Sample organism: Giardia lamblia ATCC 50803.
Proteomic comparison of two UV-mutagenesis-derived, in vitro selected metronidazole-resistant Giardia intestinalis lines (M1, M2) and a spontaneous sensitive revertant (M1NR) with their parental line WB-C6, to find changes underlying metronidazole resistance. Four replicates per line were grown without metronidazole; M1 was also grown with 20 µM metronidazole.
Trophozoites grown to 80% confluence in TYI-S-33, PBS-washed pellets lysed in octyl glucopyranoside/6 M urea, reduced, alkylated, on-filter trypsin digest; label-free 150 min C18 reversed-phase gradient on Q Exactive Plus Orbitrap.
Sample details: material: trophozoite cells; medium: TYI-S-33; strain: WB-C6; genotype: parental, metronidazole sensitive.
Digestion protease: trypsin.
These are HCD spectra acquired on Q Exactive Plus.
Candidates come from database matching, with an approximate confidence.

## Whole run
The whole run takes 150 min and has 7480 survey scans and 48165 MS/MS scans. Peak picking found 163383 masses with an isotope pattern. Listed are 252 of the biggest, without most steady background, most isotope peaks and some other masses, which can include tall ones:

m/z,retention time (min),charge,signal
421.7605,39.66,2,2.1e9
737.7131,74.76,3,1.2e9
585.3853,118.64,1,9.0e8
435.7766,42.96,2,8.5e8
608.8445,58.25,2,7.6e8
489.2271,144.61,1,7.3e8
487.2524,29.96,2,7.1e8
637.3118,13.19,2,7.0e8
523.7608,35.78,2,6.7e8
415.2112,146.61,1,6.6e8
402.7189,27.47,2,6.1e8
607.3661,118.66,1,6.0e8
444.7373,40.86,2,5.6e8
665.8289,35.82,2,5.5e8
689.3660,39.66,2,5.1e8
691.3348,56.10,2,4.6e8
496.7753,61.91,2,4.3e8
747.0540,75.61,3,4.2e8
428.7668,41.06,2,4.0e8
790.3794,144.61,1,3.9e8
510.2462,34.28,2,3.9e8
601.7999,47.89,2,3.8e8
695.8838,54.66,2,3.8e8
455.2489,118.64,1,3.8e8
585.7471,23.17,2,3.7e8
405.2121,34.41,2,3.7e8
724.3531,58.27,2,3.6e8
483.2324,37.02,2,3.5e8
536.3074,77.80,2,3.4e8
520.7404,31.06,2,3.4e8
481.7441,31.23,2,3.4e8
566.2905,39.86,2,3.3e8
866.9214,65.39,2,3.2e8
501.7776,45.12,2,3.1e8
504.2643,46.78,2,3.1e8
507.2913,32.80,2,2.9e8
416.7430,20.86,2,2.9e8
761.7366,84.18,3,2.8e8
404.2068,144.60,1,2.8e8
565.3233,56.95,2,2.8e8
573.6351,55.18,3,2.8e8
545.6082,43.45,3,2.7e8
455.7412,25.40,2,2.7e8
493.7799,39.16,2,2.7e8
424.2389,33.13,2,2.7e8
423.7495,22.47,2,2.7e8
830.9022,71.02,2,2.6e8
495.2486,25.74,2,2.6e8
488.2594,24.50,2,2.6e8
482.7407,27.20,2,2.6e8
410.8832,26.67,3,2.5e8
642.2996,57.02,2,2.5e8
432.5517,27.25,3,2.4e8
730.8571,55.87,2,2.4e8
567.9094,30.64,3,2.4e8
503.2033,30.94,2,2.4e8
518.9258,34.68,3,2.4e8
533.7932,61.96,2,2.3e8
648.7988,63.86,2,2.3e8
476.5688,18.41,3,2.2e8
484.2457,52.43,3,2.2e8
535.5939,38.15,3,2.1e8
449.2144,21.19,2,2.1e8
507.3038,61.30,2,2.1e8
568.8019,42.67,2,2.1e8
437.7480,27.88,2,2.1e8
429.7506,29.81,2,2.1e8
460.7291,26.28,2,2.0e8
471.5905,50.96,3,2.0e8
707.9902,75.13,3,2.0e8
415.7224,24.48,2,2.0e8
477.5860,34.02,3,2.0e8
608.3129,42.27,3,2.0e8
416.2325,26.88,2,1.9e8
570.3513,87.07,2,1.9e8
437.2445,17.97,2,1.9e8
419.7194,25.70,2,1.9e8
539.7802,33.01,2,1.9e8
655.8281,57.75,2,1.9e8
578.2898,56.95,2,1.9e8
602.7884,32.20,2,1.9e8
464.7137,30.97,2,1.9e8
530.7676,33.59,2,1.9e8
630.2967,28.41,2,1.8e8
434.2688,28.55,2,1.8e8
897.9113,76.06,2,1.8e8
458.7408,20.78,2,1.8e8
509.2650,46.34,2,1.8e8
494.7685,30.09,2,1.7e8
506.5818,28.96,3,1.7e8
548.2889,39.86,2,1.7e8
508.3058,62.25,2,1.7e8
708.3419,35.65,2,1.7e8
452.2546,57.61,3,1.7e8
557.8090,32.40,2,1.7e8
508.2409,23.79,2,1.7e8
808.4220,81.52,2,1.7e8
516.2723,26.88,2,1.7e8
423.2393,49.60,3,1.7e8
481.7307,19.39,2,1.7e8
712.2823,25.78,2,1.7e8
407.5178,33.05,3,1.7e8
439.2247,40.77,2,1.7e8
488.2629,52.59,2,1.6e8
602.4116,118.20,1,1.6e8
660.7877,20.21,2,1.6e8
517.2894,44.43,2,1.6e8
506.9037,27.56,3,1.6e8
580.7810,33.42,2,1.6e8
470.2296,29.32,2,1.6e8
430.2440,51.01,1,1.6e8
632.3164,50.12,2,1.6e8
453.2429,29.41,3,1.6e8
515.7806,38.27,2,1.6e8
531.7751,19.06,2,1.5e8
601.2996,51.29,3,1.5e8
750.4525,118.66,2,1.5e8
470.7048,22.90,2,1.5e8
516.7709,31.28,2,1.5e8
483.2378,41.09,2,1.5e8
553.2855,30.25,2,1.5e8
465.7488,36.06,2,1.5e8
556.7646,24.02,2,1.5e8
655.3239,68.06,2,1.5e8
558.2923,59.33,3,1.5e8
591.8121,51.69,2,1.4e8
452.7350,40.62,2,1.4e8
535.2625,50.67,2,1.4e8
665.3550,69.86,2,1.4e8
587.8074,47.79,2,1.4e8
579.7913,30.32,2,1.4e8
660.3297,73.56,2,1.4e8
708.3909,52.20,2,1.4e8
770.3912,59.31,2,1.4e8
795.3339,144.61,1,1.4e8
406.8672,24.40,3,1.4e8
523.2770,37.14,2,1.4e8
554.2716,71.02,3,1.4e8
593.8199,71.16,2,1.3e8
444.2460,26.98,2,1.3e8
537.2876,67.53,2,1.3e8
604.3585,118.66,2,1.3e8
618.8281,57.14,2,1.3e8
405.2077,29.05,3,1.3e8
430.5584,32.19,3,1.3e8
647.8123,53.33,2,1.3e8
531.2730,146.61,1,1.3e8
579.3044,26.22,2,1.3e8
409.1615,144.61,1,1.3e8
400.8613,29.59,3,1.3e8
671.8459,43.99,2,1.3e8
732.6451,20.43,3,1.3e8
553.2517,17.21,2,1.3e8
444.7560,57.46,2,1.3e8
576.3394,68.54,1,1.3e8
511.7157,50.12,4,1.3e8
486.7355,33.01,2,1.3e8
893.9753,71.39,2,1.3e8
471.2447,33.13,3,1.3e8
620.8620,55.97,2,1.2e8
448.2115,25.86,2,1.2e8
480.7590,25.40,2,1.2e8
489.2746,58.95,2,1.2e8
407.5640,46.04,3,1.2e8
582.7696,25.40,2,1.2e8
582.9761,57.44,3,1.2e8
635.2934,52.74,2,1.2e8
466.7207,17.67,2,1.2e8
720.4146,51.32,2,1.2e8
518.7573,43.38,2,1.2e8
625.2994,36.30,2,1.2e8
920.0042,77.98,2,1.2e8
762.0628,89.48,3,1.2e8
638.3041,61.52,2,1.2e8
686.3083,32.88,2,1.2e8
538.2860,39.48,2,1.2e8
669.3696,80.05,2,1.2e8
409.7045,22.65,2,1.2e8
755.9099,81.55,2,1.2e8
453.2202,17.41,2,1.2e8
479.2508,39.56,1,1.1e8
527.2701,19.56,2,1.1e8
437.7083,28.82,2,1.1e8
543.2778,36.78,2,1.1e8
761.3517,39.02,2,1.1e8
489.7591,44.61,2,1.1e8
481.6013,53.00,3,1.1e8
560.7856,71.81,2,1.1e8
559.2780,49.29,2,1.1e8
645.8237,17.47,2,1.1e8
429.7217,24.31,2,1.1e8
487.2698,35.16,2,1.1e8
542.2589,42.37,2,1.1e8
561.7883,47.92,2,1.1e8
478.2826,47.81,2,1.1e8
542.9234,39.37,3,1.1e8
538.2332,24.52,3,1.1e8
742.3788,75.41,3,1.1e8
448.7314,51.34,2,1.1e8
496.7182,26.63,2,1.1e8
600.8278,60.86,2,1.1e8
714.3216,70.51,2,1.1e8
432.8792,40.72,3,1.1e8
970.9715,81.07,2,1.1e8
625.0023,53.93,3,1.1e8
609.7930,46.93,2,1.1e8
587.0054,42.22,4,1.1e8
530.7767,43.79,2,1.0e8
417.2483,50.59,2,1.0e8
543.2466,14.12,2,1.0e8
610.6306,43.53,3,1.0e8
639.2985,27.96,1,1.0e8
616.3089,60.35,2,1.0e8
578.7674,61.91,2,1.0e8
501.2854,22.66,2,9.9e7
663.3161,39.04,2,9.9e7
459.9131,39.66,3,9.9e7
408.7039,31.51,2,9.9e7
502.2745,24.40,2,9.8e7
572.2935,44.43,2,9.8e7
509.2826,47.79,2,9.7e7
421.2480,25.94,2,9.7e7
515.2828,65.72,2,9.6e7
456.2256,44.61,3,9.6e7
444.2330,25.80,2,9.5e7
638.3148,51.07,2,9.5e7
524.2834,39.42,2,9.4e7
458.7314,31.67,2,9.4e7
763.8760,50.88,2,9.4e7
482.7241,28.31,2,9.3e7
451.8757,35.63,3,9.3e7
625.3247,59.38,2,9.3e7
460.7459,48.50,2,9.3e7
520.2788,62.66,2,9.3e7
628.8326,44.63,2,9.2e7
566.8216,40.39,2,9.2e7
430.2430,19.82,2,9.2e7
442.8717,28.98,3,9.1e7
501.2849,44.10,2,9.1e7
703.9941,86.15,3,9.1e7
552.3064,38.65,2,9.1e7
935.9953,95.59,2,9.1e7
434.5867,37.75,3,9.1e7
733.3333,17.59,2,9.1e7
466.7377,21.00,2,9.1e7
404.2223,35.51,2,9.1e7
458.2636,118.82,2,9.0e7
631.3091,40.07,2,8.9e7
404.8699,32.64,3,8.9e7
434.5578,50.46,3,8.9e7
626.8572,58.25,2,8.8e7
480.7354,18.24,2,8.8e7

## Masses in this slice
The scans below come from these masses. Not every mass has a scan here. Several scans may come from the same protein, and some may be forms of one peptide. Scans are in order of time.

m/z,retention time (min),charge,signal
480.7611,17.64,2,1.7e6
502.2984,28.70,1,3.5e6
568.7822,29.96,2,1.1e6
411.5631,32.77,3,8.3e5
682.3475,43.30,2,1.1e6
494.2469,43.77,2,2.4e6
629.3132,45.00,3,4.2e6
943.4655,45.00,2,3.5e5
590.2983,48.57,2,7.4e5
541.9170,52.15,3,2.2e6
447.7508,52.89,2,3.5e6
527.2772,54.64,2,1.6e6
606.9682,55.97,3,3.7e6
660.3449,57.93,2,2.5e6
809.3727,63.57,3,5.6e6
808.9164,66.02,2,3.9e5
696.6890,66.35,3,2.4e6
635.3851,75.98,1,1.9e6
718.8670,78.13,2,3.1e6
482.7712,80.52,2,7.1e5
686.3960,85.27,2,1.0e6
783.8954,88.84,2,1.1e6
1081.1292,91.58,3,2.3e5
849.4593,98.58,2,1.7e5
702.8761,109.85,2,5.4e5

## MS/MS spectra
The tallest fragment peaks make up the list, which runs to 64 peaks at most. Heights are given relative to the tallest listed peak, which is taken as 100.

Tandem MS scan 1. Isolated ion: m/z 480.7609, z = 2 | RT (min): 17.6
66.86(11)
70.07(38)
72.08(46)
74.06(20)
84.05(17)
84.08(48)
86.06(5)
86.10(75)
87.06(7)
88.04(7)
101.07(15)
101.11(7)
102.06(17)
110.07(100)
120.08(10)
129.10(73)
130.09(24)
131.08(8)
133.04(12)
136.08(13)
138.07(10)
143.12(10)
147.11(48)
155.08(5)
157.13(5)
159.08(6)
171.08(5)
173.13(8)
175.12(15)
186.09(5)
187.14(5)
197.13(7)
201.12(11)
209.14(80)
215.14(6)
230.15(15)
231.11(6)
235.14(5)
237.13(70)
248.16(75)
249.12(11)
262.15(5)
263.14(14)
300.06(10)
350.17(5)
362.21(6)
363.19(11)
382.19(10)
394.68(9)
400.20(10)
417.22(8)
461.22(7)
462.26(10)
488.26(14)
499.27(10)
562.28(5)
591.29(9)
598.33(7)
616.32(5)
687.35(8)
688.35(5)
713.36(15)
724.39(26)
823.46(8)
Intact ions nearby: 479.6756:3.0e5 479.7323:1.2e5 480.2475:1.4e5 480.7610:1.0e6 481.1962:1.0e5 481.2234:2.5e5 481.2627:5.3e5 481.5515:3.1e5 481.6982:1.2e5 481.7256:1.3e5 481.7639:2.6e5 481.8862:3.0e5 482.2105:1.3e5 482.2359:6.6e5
Sequences that fit:
1. HVYVVDTK (prob. 99%)
Source protein: Metallo-beta-lactamase superfamily protein (GL50803_0014392, A8BBV2)
Fragment annotation:
m/z 110.07: imm. H
m/z 209.14: a(2)
m/z 248.16: y(2)
m/z 129.10: y(1)-H2O
m/z 237.13: b(2)
m/z 147.11: y(1)
m/z 84.08: imm. K-NH3
m/z 72.08: imm. V
m/z 724.39: y(6)
m/z 130.09: y(1)-NH3
m/z 74.06: imm. T
m/z 230.15: y(2)-H2O
m/z 713.36: b(6)
m/z 263.14: internal-VY
m/z 136.08: imm. Y
m/z 363.19: y(3)
m/z 382.19: b(3)-H2O
m/z 462.26: y(4)
m/z 400.20: b(3)
m/z 499.27: b(4)
m/z 823.46: y(7)
m/z 101.11: imm. K
m/z 88.04: imm. D
m/z 598.33: b(5)
m/z 362.21: internal-VYV
m/z 235.14: internal-VY-CO

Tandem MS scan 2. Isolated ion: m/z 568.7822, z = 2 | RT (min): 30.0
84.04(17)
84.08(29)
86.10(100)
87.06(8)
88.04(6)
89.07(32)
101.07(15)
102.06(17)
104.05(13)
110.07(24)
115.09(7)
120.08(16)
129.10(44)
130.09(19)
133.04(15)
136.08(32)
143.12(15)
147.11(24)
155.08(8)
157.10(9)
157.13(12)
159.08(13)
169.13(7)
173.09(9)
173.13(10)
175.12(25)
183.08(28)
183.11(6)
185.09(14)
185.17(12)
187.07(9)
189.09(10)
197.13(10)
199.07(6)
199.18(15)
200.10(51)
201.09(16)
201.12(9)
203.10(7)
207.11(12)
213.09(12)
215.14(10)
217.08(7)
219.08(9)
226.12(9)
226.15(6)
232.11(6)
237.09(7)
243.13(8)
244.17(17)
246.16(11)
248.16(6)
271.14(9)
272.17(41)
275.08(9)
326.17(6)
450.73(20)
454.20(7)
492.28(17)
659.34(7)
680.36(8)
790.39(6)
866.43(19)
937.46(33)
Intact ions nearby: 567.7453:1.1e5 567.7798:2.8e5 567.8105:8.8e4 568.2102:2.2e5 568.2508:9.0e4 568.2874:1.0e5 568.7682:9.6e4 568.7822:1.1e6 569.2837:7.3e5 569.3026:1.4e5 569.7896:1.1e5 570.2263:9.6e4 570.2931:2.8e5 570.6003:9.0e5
Sequences that fit:
1. AQAGETSPFTK (prob. 99%)
Source protein: Uncharacterized protein (GL50803_0010778, A8BJK2)
Fragment annotation:
m/z 200.10: b(2)
m/z 129.10: y(1)-H2O
m/z 937.46: y(9)
m/z 84.08: imm. K-NH3
m/z 183.08: b(2)-NH3
m/z 147.11: y(1)
m/z 866.43: y(8)
m/z 130.09: y(1)-NH3
m/z 84.04: imm. E-H2O
m/z 492.28: y(4)
m/z 102.06: imm. E
m/z 120.08: imm. F
m/z 101.07: imm. Q
m/z 271.14: b(3)
m/z 680.36: y(6)
m/z 248.16: y(2)

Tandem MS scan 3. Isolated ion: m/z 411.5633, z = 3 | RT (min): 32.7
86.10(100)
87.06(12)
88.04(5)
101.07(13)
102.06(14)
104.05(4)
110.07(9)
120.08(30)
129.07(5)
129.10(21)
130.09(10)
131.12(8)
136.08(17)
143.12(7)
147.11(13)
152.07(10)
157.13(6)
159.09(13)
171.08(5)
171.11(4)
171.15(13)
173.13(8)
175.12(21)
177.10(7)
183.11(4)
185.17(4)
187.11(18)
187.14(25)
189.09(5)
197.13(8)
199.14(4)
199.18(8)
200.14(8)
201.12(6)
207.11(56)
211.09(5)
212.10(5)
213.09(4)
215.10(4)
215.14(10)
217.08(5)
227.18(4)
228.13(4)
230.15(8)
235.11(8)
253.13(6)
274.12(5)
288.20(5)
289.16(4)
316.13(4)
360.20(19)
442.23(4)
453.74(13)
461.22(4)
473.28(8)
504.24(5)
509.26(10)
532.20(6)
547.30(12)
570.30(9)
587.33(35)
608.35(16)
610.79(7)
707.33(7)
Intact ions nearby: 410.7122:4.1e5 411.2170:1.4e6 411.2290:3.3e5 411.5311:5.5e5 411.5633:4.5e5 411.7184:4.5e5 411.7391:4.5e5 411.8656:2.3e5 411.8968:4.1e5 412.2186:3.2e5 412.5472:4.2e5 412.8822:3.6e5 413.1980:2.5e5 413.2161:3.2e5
Sequences that fit:
1. VVQPYSIDRR (prob. 90%)
Source protein: Uncharacterized protein (GL50803_0010778, A8BJK2)
Fragment annotation:
m/z 86.10: imm. L/I
m/z 587.33: b(5)
m/z 175.12: y(1)
m/z 136.08: imm. Y
m/z 171.15: a(2)
m/z 453.74: y(7)++
m/z 101.07: imm. Q
m/z 509.26: y(8)-NH3++
m/z 570.30: b(5)-NH3
m/z 88.04: imm. D
m/z 199.14: b(2)

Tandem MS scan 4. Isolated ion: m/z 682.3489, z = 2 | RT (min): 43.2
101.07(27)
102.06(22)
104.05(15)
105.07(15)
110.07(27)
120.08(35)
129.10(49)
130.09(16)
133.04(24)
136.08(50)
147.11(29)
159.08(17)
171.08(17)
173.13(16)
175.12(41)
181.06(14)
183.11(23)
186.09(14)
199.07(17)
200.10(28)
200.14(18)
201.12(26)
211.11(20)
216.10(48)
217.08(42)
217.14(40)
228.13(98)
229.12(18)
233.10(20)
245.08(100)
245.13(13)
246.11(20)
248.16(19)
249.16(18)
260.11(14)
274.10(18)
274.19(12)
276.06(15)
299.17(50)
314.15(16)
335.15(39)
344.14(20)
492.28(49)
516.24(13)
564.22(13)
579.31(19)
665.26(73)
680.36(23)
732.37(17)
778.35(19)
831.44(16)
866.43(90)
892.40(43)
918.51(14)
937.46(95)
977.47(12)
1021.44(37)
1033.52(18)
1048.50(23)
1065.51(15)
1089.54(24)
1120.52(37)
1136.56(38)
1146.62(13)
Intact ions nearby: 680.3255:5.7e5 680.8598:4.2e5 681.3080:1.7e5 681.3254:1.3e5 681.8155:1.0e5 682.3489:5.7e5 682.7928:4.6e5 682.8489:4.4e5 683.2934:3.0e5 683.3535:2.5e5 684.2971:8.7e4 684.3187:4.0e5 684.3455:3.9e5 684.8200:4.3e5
Compared with scan 2, the neutral mass is about 227.13 Da heavier. The peaks in common include that scan's y(1), y(2), y(4), y(6), y(8) and y(9).
Sequences that fit:
1. LNAQAGETSPFTK (prob. 99%)
Source protein: Uncharacterized protein (GL50803_0010778, A8BJK2)
Fragment annotation:
m/z 228.13: b(2)
m/z 937.46: y(9)
m/z 866.43: y(8)
m/z 299.17: b(3)
m/z 129.10: y(1)-H2O
m/z 492.28: y(4)
m/z 1136.56: y(11)
m/z 120.08: imm. F
m/z 147.11: y(1)
m/z 101.07: imm. Q
m/z 1048.50: y(10)-NH3
m/z 680.36: y(6)
m/z 102.06: imm. E
m/z 211.11: b(2)-NH3
m/z 248.16: y(2)
m/z 579.31: y(5)
m/z 200.14: a(2)
m/z 314.15: internal-NAQ
m/z 130.09: y(1)-NH3
m/z 1065.51: y(10)

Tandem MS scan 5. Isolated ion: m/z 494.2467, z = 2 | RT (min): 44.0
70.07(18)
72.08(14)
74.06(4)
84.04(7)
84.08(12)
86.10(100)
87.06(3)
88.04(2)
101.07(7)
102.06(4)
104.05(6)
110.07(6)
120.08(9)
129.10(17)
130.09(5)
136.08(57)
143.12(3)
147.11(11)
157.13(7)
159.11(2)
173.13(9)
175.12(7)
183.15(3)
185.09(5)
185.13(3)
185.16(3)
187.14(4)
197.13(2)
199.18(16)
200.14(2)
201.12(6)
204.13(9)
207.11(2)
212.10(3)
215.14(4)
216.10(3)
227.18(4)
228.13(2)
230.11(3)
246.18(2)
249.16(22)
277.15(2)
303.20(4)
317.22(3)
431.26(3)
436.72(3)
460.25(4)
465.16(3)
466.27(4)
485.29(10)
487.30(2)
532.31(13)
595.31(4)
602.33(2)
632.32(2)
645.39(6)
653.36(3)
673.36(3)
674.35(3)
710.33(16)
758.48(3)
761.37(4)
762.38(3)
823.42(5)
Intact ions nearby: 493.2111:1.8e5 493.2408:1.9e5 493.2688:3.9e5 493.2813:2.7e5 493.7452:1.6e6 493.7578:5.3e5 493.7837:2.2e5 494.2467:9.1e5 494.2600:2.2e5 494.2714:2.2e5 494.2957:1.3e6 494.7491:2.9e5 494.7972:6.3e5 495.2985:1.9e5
Sequences that fit:
1. YLDEYGVK selected as M+1 (prob. 98%)
Source protein: Metallo-beta-lactamase superfamily protein (GL50803_0014392, A8BBV2)
Fragment annotation:
m/z 86.10: imm. L/I
m/z 136.08: imm. Y
m/z 249.16: a(2)
m/z 129.10: y(1)-H2O
m/z 710.33: y(6)
m/z 72.08: imm. V
m/z 84.08: imm. K-NH3
m/z 147.11: y(1)
m/z 84.04: imm. E-H2O
m/z 823.42: y(7)
m/z 130.09: y(1)-NH3
m/z 466.27: y(4)
m/z 102.06: imm. E
m/z 303.20: y(3)
m/z 595.31: y(5)
m/z 465.16: internal-DEYG
m/z 88.04: imm. D
m/z 277.15: b(2)
m/z 246.18: y(2)

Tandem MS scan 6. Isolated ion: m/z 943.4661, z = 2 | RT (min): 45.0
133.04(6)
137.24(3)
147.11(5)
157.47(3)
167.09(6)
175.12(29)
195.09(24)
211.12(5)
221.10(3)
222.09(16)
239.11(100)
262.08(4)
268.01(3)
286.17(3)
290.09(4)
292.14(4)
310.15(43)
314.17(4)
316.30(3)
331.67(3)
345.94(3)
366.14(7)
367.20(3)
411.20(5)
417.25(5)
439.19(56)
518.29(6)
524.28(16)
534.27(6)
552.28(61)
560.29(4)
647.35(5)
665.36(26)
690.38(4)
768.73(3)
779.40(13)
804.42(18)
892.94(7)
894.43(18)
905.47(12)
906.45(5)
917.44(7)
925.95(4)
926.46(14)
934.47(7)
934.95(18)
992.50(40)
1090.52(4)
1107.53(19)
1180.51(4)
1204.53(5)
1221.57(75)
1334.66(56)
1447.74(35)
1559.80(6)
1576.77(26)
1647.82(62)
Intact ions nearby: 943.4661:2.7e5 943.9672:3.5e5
Sequences that fit:
1. THAELLNDSTGGTATIER (prob. 99%)
Source protein: Uncharacterized protein (GL50803_0010778, A8BJK2)
Fragment annotation:
m/z 239.11: b(2)
m/z 1221.57: y(12)
m/z 1647.82: y(16)
m/z 552.28: b(5)
m/z 439.19: b(4)
m/z 1334.66: y(13)
m/z 310.15: b(3)
m/z 992.50: y(10)
m/z 1447.74: y(14)
m/z 175.12: y(1)
m/z 665.36: b(6)
m/z 1576.77: y(15)
m/z 1107.53: y(11)
m/z 894.43: b(8)
m/z 804.42: y(8)
m/z 934.95: p-NH3++
m/z 524.28: a(5)
m/z 779.40: b(7)
m/z 905.47: y(9)
m/z 934.47: p-H2O++
m/z 892.94: y(17)++
m/z 518.29: y(4)
m/z 534.27: b(5)-H2O
m/z 211.12: a(2)
m/z 411.20: a(4)
m/z 647.35: b(6)-H2O
m/z 417.25: y(3)
m/z 690.38: y(6)
m/z 314.17: internal-AEL
m/z 292.14: b(3)-H2O
m/z 286.17: internal-ATI
m/z 221.10: b(2)-H2O

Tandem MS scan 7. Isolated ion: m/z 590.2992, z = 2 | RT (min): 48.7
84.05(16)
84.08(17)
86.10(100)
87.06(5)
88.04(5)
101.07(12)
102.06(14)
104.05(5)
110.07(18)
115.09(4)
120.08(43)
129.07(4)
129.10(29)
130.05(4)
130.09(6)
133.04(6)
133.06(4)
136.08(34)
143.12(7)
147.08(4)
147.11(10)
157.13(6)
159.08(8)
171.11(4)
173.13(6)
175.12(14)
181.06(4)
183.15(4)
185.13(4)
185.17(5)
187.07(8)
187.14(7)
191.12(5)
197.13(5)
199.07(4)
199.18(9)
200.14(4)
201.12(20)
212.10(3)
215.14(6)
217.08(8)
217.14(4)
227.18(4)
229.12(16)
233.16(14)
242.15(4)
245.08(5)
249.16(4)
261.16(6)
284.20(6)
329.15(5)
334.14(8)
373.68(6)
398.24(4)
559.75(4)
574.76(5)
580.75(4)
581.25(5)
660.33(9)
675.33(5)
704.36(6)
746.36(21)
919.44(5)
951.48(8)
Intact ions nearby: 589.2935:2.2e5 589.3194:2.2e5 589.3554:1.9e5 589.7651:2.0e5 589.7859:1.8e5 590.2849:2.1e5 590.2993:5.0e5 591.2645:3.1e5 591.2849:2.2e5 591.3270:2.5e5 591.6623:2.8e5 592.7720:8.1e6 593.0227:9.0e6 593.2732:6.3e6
Sequences that fit:
1. VEYLDVNEAK (prob. 45%)
2. anything else (prob. 55%)
Source protein: DNA-directed RNA polymerase subunit beta (GL50803_0017187, A0A644F3L2), if the peptide is right
Fragment annotation:
m/z 86.10: imm. L/I
m/z 136.08: imm. Y
m/z 129.10: y(1)-H2O
m/z 201.12: a(2)
m/z 84.08: imm. K-NH3
m/z 84.05: imm. E-H2O
m/z 229.12: b(2)
m/z 102.06: imm. E
m/z 147.11: y(1)
m/z 951.48: y(8)
m/z 130.09: y(1)-NH3
m/z 675.33: y(6)
m/z 88.04: imm. D
m/z 87.06: imm. N
m/z 200.14: y(2)-H2O

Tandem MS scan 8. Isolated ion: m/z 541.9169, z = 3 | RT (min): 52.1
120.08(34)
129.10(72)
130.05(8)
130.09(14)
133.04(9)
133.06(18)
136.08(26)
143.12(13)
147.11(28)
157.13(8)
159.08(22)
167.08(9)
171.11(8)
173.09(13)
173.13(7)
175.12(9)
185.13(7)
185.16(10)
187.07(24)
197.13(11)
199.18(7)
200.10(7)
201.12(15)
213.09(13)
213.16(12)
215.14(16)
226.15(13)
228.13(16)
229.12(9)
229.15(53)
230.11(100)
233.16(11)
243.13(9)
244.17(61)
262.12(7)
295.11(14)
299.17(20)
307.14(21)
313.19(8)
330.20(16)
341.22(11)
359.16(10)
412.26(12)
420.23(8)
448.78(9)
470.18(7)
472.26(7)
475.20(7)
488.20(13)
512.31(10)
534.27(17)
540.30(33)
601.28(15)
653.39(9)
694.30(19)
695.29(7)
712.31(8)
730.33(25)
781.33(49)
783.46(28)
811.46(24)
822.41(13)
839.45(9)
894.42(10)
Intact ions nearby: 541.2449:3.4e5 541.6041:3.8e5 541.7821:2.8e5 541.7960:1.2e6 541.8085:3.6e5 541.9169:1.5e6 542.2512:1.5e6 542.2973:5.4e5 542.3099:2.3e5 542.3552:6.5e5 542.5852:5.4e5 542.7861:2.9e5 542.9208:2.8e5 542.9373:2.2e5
Sequences that fit:
1. DKDELEISC(+57.02)NLC(+57.02)K (prob. 99%)
Source protein: Uncharacterized protein (GL50803_0010778, A8BJK2)
Fragment annotation:
m/z 129.10: y(1)-H2O
m/z 781.33: y(6)
m/z 147.11: y(1)
m/z 730.33: b(6)
m/z 307.14: y(2)
m/z 694.30: y(5)
m/z 534.27: y(4)
m/z 601.28: b(5)
m/z 130.09: y(1)-NH3
m/z 488.20: b(4)
m/z 894.42: y(7)
m/z 359.16: b(3)
m/z 133.04: imm. C(cam)
m/z 420.23: y(3)
m/z 712.31: b(6)-H2O
m/z 470.18: b(4)-H2O
m/z 475.20: internal-ISC(+57.02)N

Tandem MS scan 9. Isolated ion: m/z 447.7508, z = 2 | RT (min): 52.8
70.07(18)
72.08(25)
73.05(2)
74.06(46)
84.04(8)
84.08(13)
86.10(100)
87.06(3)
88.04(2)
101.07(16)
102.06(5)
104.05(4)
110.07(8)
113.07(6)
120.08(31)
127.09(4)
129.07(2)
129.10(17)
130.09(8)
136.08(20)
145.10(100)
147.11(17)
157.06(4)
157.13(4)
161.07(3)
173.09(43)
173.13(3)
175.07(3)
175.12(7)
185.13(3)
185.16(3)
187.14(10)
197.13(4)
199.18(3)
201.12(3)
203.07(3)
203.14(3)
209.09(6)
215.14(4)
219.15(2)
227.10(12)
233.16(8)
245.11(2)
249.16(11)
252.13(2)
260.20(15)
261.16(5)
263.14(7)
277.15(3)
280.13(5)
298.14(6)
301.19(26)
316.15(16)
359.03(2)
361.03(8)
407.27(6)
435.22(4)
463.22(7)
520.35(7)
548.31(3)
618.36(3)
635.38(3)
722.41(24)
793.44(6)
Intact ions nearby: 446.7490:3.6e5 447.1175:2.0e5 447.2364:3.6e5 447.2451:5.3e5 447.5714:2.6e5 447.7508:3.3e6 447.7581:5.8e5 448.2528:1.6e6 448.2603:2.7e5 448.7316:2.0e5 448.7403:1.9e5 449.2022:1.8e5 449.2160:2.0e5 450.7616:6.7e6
Sequences that fit:
1. TASDLFLK (prob. 99%)
Source protein: Uncharacterized protein (GL50803_0010778, A8BJK2)
Fragment annotation:
m/z 145.10: a(2)
m/z 86.10: imm. L/I
m/z 74.06: a(1)
m/z 173.09: b(2)
m/z 120.08: imm. F
m/z 722.41: y(6)
m/z 147.11: y(1)
m/z 129.10: y(1)-H2O
m/z 316.15: internal-SDL
m/z 260.20: y(2)
m/z 84.08: imm. K-NH3
m/z 130.09: y(1)-NH3
m/z 233.16: internal-LF-CO
m/z 520.35: y(4)
m/z 463.22: internal-SDLF
m/z 407.27: y(3)
m/z 298.14: internal-SDL-H2O
m/z 793.44: y(7)
m/z 261.16: internal-LF
m/z 175.07: internal-SD-CO
m/z 203.07: internal-SD
m/z 635.38: y(5)
m/z 88.04: imm. D

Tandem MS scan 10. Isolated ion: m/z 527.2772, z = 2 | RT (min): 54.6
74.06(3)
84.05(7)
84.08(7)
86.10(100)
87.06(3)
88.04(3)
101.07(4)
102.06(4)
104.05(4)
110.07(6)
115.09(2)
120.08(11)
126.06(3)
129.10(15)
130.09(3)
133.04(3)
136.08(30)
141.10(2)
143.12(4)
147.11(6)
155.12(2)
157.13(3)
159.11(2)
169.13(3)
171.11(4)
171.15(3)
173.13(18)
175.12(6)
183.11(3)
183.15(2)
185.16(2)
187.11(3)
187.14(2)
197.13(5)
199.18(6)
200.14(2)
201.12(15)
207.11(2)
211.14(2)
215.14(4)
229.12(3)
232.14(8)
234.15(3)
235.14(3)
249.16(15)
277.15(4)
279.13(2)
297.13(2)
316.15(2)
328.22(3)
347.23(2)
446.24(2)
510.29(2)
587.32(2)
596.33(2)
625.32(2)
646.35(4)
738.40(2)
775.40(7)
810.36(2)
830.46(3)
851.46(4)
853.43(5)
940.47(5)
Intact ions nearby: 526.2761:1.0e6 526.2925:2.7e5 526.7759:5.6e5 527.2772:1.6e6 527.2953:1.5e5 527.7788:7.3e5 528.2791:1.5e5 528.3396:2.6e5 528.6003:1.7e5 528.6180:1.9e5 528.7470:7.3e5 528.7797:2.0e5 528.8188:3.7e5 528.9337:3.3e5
Sequences that fit:
1. LSDIDYLSK (prob. 99%)
Source protein: Uncharacterized protein (GL50803_008799, A8BGM3)
Fragment annotation:
m/z 86.10: imm. L/I
m/z 136.08: imm. Y
m/z 173.13: a(2)
m/z 249.16: internal-YL-CO
m/z 201.12: b(2)
m/z 129.10: y(1)-H2O
m/z 84.08: imm. K-NH3
m/z 147.11: y(1)
m/z 940.47: y(8)
m/z 853.43: y(7)
m/z 277.15: internal-YL
m/z 130.09: y(1)-NH3
m/z 88.04: imm. D
m/z 229.12: internal-DI
m/z 234.15: y(2)
m/z 183.11: b(2)-H2O
m/z 625.32: y(5)
m/z 316.15: b(3)
m/z 738.40: y(6)
m/z 510.29: y(4)
m/z 347.23: y(3)

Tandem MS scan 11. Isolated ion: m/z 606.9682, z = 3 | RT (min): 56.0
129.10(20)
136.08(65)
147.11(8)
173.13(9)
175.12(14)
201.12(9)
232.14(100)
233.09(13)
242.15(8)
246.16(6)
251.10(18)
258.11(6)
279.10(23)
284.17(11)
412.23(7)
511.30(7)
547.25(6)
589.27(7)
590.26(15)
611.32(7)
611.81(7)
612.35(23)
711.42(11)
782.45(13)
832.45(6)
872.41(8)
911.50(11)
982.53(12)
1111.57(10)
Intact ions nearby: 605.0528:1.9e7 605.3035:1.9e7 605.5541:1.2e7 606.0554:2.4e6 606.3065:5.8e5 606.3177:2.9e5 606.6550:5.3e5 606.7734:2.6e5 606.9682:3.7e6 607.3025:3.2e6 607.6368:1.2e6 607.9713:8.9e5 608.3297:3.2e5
Sequences that fit:
1. YDTSLQEAEAVTVQHK (prob. 99%)
Source protein: Uncharacterized protein (GL50803_0010778, A8BJK2)
Fragment annotation:
m/z 136.08: imm. Y
m/z 279.10: b(2)
m/z 612.35: y(5)
m/z 129.10: y(1)-H2O
m/z 251.10: a(2)
m/z 782.45: y(7)
m/z 982.53: y(9)
m/z 711.42: y(6)
m/z 284.17: y(2)
m/z 911.50: y(8)
m/z 1111.57: y(10)
m/z 201.12: internal-SL
m/z 173.13: internal-SL-CO
m/z 147.11: y(1)
m/z 242.15: internal-LQ
m/z 611.81: y(11)-NH3++
m/z 412.23: y(3)
m/z 611.32: y(11)-H2O++
m/z 511.30: y(4)
m/z 258.11: internal-QE

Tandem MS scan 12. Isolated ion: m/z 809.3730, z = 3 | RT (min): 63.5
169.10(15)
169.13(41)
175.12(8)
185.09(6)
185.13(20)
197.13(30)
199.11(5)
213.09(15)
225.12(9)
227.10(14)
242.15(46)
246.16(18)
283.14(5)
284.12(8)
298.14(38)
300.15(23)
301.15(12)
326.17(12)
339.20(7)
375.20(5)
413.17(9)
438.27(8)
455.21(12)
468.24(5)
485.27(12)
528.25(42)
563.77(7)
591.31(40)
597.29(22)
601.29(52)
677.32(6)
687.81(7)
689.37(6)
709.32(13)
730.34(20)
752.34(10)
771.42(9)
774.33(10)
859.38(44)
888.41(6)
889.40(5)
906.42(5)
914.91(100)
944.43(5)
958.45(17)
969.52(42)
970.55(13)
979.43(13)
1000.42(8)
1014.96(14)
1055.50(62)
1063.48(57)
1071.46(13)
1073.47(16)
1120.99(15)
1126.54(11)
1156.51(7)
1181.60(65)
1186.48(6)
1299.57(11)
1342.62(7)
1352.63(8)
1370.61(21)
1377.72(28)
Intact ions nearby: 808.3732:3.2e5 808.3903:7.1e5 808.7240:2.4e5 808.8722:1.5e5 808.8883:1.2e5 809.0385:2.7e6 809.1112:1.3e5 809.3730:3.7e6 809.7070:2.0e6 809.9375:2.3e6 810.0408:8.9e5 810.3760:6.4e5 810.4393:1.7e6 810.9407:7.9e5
Sequences that fit: no reliable match

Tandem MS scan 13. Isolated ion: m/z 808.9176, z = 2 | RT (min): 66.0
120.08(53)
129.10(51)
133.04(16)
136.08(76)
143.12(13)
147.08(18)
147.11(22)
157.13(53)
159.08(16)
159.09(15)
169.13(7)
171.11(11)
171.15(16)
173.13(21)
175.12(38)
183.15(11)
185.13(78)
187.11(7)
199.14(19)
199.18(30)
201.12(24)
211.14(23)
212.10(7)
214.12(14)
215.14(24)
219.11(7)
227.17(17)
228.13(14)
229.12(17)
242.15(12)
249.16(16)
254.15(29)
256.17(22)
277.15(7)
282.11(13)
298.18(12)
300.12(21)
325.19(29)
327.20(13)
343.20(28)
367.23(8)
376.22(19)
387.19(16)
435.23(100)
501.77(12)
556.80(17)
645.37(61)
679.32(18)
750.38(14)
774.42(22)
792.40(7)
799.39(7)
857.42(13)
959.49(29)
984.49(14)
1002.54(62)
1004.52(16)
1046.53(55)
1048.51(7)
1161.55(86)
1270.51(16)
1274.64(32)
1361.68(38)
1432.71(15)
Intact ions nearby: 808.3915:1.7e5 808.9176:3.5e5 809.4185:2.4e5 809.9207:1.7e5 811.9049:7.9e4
Sequences that fit:
1. ALASLDSGQEPIPYR (prob. 99%)
Source protein: Uncharacterized protein (GL50803_0010778, A8BJK2)
Fragment annotation:
m/z 435.23: y(3)
m/z 1161.55: y(10)
m/z 185.13: b(2)
m/z 136.08: imm. Y
m/z 645.37: y(5)
m/z 1046.53: y(9)
m/z 157.13: a(2)
m/z 175.12: y(1)
m/z 1361.68: y(12)
m/z 1274.64: y(11)
m/z 959.49: y(8)
m/z 325.19: b(4)-H2O
m/z 343.20: b(4)
m/z 201.12: internal-SL
m/z 211.14: internal-PI
m/z 256.17: b(3)
m/z 774.42: y(6)
m/z 173.13: internal-SL-CO
m/z 229.12: internal-LD
m/z 387.19: internal-ASLD
m/z 159.08: internal-AS
m/z 1432.71: y(13)
m/z 183.15: internal-PI-CO

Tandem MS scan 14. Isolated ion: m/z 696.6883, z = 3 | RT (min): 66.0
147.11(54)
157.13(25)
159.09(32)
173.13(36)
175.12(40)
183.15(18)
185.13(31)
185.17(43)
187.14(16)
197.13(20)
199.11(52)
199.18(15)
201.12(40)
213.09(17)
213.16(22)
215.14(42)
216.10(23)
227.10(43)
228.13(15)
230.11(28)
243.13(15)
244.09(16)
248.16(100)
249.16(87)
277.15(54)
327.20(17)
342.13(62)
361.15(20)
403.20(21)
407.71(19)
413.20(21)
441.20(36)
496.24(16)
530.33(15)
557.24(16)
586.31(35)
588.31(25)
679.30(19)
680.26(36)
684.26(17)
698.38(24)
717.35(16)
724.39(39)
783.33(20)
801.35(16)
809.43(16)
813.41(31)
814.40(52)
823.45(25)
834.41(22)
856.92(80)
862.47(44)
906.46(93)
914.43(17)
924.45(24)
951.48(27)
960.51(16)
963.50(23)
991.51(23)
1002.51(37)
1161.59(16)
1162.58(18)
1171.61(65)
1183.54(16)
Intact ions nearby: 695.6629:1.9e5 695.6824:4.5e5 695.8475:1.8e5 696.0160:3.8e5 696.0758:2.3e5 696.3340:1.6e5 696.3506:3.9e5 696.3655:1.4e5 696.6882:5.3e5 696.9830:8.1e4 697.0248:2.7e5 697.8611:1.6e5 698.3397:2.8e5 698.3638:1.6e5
Sequences that fit:
1. PEDVC(+57.02)TVIPNHVYVVDTK selected as M+3 (prob. 99%)
Source protein: Metallo-beta-lactamase superfamily protein (GL50803_0014392, A8BBV2)
Fragment annotation:
m/z 248.16: y(2)
m/z 1171.61: y(10)
m/z 342.13: b(3)
m/z 147.11: y(1)
m/z 814.40: y(14)-NH3++
m/z 199.11: a(2)
m/z 227.10: b(2)
m/z 724.39: y(6)
m/z 441.20: b(4)
m/z 586.31: y(10)++
m/z 823.45: y(7)
m/z 413.20: a(4)
m/z 361.15: internal-VC(+57.02)T
m/z 783.33: b(7)-H2O
m/z 914.43: b(8)
m/z 684.26: b(6)-H2O
m/z 960.51: y(8)
m/z 801.35: b(7)

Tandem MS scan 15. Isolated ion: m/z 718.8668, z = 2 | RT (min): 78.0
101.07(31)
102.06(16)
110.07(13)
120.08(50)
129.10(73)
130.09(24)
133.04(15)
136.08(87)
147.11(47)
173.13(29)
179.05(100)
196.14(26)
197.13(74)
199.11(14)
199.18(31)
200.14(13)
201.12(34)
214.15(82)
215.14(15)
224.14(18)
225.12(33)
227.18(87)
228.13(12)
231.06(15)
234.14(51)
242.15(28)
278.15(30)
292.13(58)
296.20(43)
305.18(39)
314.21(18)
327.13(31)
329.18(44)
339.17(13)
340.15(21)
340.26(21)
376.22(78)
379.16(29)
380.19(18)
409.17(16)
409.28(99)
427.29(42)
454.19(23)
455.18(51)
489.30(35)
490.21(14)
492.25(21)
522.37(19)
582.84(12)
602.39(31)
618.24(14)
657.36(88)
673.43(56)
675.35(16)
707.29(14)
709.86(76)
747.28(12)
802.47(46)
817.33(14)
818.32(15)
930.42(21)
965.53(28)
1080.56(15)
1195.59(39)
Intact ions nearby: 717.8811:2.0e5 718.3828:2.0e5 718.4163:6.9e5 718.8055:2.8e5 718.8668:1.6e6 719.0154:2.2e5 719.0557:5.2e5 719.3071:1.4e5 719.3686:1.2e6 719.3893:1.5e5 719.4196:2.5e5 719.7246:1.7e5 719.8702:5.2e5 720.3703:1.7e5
Sequences that fit:
1. QLDDYEALIAASK (prob. 99%)
Source protein: Metallo-beta-lactamase superfamily protein (GL50803_0014392, A8BBV2)
Fragment annotation:
m/z 136.08: imm. Y
m/z 227.18: internal-LI
m/z 214.15: a(2)
m/z 376.22: y(4)
m/z 709.86: p-H2O++
m/z 129.10: y(1)-H2O
m/z 673.43: y(7)
m/z 455.18: b(4)-NH3
m/z 234.14: y(2)
m/z 147.11: y(1)
m/z 802.47: y(8)
m/z 329.18: a(3)
m/z 1195.59: y(11)
m/z 305.18: y(3)
m/z 489.30: y(5)
m/z 225.12: b(2)-NH3
m/z 101.07: a(1)
m/z 199.18: internal-LI-CO
m/z 602.39: y(6)
m/z 965.53: y(9)
m/z 242.15: b(2)
m/z 130.09: y(1)-NH3
m/z 454.19: b(4)-H2O
m/z 930.42: b(8)-H2O
m/z 340.15: b(3)-NH3
m/z 224.14: b(2)-H2O
m/z 102.06: imm. E
m/z 231.06: internal-DD
m/z 818.32: b(7)-NH3
m/z 1080.56: y(10)
m/z 618.24: b(5)-NH3
m/z 817.33: b(7)-H2O
m/z 339.17: b(3)-H2O
m/z 747.28: b(6)-NH3

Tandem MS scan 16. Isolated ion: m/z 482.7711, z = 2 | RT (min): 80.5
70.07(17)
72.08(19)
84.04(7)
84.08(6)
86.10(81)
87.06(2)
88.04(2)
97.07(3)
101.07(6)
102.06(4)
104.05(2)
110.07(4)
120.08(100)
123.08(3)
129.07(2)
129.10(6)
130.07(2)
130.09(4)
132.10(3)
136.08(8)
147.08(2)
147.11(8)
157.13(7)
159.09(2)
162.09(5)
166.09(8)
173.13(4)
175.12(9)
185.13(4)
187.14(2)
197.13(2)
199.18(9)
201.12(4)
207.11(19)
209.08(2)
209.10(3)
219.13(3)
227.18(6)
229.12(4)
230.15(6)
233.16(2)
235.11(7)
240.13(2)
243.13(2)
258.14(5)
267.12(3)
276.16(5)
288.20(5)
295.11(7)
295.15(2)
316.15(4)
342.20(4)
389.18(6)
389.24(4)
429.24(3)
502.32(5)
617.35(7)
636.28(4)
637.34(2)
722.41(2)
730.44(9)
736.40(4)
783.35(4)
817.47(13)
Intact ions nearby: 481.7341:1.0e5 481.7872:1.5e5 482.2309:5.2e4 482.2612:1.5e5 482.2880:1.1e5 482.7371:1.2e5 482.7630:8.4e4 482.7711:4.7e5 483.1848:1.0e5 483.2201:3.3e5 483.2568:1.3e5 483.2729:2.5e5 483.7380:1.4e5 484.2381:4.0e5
Sequences that fit:
1. FSLDLLEK (prob. 99%)
Source protein: Uncharacterized protein (GL50803_008799, A8BGM3)
Fragment annotation:
m/z 120.08: imm. F
m/z 86.10: imm. L/I
m/z 207.11: a(2)
m/z 817.47: y(7)
m/z 730.44: y(6)
m/z 199.18: internal-LL-CO
m/z 147.11: y(1)
m/z 84.04: imm. E-H2O
m/z 617.35: y(5)
m/z 235.11: b(2)
m/z 84.08: imm. K-NH3
m/z 129.10: y(1)-H2O
m/z 227.18: internal-LL
m/z 502.32: y(4)
m/z 258.14: y(2)-H2O
m/z 276.16: y(2)
m/z 102.06: imm. E
m/z 342.20: internal-LDL
m/z 173.13: internal-SL-CO
m/z 389.24: y(3)
m/z 229.12: internal-LD
m/z 130.09: y(1)-NH3
m/z 316.15: internal-SLD
m/z 201.12: internal-SL
m/z 429.24: internal-SLDL
m/z 243.13: internal-LE
m/z 88.04: imm. D

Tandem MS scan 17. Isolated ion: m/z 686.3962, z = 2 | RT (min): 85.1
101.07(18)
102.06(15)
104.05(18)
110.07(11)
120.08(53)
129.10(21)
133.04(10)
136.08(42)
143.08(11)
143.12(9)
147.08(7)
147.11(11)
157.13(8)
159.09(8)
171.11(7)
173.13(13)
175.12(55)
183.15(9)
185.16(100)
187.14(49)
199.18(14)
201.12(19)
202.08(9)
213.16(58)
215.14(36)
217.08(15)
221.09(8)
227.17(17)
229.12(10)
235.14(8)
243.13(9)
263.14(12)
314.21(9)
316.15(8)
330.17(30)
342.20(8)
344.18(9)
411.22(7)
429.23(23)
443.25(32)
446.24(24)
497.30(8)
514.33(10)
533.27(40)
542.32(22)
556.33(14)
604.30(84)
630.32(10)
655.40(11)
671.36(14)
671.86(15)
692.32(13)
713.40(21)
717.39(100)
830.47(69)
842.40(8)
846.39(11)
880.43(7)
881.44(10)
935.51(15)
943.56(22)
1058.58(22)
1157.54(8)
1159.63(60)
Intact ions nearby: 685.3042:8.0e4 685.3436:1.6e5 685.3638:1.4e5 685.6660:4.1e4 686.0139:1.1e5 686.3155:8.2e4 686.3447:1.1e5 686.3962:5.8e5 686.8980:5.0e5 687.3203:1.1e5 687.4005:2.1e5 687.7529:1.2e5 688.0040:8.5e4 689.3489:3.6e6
Sequences that fit:
1. LVTDLLIASGVDR (prob. 99%)
Source protein: ribose-phosphate diphosphokinase (GL50803_0021750, E2RU52)
Fragment annotation:
m/z 717.39: y(7)
m/z 185.16: a(2)
m/z 604.30: y(6)
m/z 830.47: y(8)
m/z 1159.63: y(11)
m/z 213.16: b(2)
m/z 175.12: y(1)
m/z 533.27: y(5)
m/z 443.25: internal-TDLL
m/z 330.17: internal-TDL
m/z 446.24: y(4)
m/z 429.23: b(4)
m/z 542.32: b(5)
m/z 943.56: y(9)
m/z 1058.58: y(10)
m/z 201.12: internal-VT
m/z 227.17: internal-LL
m/z 217.08: internal-TD
m/z 199.18: internal-LL-CO
m/z 173.13: internal-VT-CO
m/z 655.40: b(6)
m/z 229.12: internal-DL
m/z 314.21: b(3)
m/z 342.20: internal-DLL
m/z 316.15: internal-VTD
m/z 411.22: b(4)-H2O

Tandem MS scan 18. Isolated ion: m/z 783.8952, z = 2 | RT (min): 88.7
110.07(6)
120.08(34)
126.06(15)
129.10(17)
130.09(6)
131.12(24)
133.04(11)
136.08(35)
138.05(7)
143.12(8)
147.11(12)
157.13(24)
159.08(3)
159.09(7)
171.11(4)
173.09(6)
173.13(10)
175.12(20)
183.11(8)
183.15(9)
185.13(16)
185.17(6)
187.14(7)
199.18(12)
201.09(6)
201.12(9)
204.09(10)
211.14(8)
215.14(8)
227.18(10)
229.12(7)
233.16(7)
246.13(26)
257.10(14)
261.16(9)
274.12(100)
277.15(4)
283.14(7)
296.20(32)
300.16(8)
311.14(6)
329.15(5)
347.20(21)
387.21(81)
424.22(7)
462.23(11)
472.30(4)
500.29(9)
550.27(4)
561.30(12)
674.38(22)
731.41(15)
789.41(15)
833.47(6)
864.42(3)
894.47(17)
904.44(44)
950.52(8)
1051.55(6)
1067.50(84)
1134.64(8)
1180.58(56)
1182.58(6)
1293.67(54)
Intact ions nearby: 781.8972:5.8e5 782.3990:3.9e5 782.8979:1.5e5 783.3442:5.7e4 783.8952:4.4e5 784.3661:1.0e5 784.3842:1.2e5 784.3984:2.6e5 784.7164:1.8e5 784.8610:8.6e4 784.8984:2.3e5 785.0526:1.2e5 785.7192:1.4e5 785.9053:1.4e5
Sequences that fit:
1. IC(+57.02)LLYDDIVDTAR (prob. 99%)
Source protein: ribose-phosphate diphosphokinase (GL50803_0021750, E2RU52)
Fragment annotation:
m/z 274.12: b(2)
m/z 1067.50: y(9)
m/z 387.21: b(3)
m/z 1180.58: y(10)
m/z 1293.67: y(11)
m/z 904.44: y(8)
m/z 136.08: imm. Y
m/z 246.13: a(2)
m/z 674.38: y(6)
m/z 347.20: y(3)
m/z 175.12: y(1)
m/z 789.41: y(7)
m/z 561.30: y(5)
m/z 199.18: internal-LL-CO
m/z 462.23: y(4)
m/z 133.04: imm. C(cam)
m/z 227.18: internal-LL
m/z 201.12: internal-DI-CO
m/z 500.29: b(4)
m/z 229.12: internal-DI
m/z 173.09: internal-TA
m/z 277.15: internal-LY
m/z 550.27: internal-C(+57.02)LLY

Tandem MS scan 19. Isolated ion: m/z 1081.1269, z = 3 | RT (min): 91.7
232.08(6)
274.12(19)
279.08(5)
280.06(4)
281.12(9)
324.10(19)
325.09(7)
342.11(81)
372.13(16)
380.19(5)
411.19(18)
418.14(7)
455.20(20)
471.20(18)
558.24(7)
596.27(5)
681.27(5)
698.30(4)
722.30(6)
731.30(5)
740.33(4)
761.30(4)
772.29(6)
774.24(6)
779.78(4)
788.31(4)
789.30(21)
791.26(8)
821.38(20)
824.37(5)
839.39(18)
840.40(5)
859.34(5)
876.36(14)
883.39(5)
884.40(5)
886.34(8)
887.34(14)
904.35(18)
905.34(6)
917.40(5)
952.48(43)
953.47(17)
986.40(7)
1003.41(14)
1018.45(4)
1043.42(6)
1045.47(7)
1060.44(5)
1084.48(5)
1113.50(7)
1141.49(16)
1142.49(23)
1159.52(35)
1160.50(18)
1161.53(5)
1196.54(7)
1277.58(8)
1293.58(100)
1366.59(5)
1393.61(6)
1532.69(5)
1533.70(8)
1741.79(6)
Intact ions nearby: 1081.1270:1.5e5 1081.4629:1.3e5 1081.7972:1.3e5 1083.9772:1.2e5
Sequences that fit: no reliable match

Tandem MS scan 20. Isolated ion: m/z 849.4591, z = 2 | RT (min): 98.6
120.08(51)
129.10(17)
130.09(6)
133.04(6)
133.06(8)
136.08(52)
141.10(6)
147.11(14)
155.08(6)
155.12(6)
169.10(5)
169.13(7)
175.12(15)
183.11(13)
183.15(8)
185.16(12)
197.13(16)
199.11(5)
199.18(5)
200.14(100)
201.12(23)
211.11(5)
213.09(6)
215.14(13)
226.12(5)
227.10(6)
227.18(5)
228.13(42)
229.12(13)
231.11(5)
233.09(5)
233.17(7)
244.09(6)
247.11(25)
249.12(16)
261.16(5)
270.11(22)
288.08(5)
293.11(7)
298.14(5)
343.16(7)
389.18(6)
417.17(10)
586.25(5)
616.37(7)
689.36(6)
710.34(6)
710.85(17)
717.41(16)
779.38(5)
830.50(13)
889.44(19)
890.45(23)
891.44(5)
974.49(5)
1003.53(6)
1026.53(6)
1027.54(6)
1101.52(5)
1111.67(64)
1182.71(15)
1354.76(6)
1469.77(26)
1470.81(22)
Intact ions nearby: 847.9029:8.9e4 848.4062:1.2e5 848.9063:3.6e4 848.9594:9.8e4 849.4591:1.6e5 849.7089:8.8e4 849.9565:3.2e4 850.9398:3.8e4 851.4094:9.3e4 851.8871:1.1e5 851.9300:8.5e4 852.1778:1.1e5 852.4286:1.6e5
Sequences that fit:
1. NIDGDAPALLTGLDALK selected as M+1 (prob. 99%)
Source protein: Uncharacterized protein (GL50803_0010778, A8BJK2)
Fragment annotation:
m/z 200.14: a(2)
m/z 1111.67: y(11)
m/z 228.13: b(2)
m/z 129.10: y(1)-H2O
m/z 717.41: y(7)
m/z 1182.71: y(12)
m/z 147.11: y(1)
m/z 830.50: y(8)
m/z 343.16: b(3)
m/z 616.37: y(6)
m/z 1354.76: y(14)
m/z 130.09: y(1)-NH3
m/z 244.09: internal-GDA
m/z 211.11: b(2)-NH3
m/z 288.08: internal-DGD
m/z 586.25: b(6)

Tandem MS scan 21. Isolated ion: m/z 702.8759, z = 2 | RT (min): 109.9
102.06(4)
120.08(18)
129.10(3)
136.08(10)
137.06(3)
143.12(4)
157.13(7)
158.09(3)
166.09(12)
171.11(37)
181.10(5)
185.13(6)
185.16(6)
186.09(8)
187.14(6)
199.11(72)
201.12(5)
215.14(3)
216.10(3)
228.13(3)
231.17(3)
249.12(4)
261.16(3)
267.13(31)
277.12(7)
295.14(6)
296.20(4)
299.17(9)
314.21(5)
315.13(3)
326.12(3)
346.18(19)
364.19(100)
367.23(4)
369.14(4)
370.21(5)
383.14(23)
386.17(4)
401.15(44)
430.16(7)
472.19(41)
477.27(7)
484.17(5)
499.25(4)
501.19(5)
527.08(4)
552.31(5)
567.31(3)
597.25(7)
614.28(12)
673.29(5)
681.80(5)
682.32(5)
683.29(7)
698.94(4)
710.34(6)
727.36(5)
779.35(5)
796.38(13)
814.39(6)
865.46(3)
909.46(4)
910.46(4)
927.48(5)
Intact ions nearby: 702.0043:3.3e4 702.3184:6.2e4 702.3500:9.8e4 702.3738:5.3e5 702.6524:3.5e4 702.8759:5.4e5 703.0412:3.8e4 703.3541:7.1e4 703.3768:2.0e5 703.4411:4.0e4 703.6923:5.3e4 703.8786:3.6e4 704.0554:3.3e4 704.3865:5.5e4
Sequences that fit:
1. IANAEDISLLPTF selected as M+1 (prob. 99%)
Source protein: Uncharacterized protein (GL50803_0010778, A8BJK2)
Fragment annotation:
m/z 364.19: y(3)
m/z 199.11: internal-PT
m/z 171.11: internal-PT-CO
m/z 267.13: y(2)
m/z 346.18: y(3)-H2O
m/z 120.08: imm. F
m/z 796.38: b(8)-H2O
m/z 614.28: b(6)
m/z 166.09: y(1)
m/z 299.17: b(3)
m/z 186.09: internal-AN
m/z 597.25: b(6)-NH3
m/z 430.16: internal-NAED
m/z 477.27: y(4)
m/z 157.13: a(2)
m/z 185.13: b(2)
m/z 710.34: b(7)-NH3
m/z 814.39: b(8)
m/z 201.12: internal-IS
m/z 181.10: internal-PT-H2O
m/z 927.48: b(9)
m/z 727.36: b(7)
m/z 314.21: internal-ISL
m/z 370.21: b(4)
m/z 910.46: b(9)-NH3
m/z 386.17: internal-ANAE
m/z 249.12: y(2)-H2O
m/z 102.06: imm. E
m/z 499.25: b(5)
m/z 296.20: internal-ISL-H2O
m/z 909.46: b(9)-H2O
m/z 315.13: internal-NAE
m/z 158.09: internal-AN-CO

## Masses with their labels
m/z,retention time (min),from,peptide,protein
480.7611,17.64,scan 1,HVYVVDTK,Metallo-beta-lactamase superfamily protein (A8BBV2)
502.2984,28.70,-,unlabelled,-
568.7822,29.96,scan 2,AQAGETSPFTK,Uncharacterized protein (A8BJK2)
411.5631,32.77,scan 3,VVQPYSIDRR,Uncharacterized protein (A8BJK2)
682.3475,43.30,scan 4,LNAQAGETSPFTK,Uncharacterized protein (A8BJK2)
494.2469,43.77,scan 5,YLDEYGVK selected as M+1,Metallo-beta-lactamase superfamily protein (A8BBV2)
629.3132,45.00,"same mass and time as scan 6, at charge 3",THAELLNDSTGGTATIER,Uncharacterized protein (A8BJK2)
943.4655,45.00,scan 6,THAELLNDSTGGTATIER,Uncharacterized protein (A8BJK2)
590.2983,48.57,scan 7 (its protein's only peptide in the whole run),VEYLDVNEAK (only a guess),"DNA-directed RNA polymerase subunit beta (A0A644F3L2), if the peptide is right (rests on one peptide)"
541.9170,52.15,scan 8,DKDELEISC(+57.02)NLC(+57.02)K,Uncharacterized protein (A8BJK2)
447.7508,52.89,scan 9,TASDLFLK,Uncharacterized protein (A8BJK2)
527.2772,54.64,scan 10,LSDIDYLSK,Uncharacterized protein (A8BGM3)
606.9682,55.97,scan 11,YDTSLQEAEAVTVQHK,Uncharacterized protein (A8BJK2)
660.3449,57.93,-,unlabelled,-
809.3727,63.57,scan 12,unlabelled,-
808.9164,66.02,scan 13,ALASLDSGQEPIPYR,Uncharacterized protein (A8BJK2)
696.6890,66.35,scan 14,PEDVC(+57.02)TVIPNHVYVVDTK selected as M+3,Metallo-beta-lactamase superfamily protein (A8BBV2)
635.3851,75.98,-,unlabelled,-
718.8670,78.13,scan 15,QLDDYEALIAASK,Metallo-beta-lactamase superfamily protein (A8BBV2)
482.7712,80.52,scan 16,FSLDLLEK,Uncharacterized protein (A8BGM3)
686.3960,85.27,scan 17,LVTDLLIASGVDR,ribose-phosphate diphosphokinase (E2RU52)
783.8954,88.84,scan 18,IC(+57.02)LLYDDIVDTAR,ribose-phosphate diphosphokinase (E2RU52)
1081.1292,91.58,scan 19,unlabelled,-
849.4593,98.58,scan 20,NIDGDAPALLTGLDALK selected as M+1,Uncharacterized protein (A8BJK2)
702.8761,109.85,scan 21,IANAEDISLLPTF selected as M+1,Uncharacterized protein (A8BJK2)

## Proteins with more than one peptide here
- Scans 1, 5, 14 and 15: 4 peptides of Metallo-beta-lactamase superfamily protein (GL50803_0014392, A8BBV2). These scans cover residues 2-19, 248-260 and 276-283 of its 313 residues.
- Scans 2, 3, 4, 6, 8, 9, 11, 13, 20 and 21: 10 peptides of Uncharacterized protein (GL50803_0010778, A8BJK2). These scans cover residues 55-64, 114-126, 242-254, 363-370, 525-539, 847-863, 931-964 and 1013-1025 of its 1025 residues.
- Scans 10 and 16: 2 peptides of Uncharacterized protein (GL50803_008799, A8BGM3). These scans cover residues 129-137 and 171-178 of its 313 residues.
- Scans 17 and 18: 2 peptides of ribose-phosphate diphosphokinase (GL50803_0021750, E2RU52). These scans cover residues 120-132 and 227-239 of its 370 residues.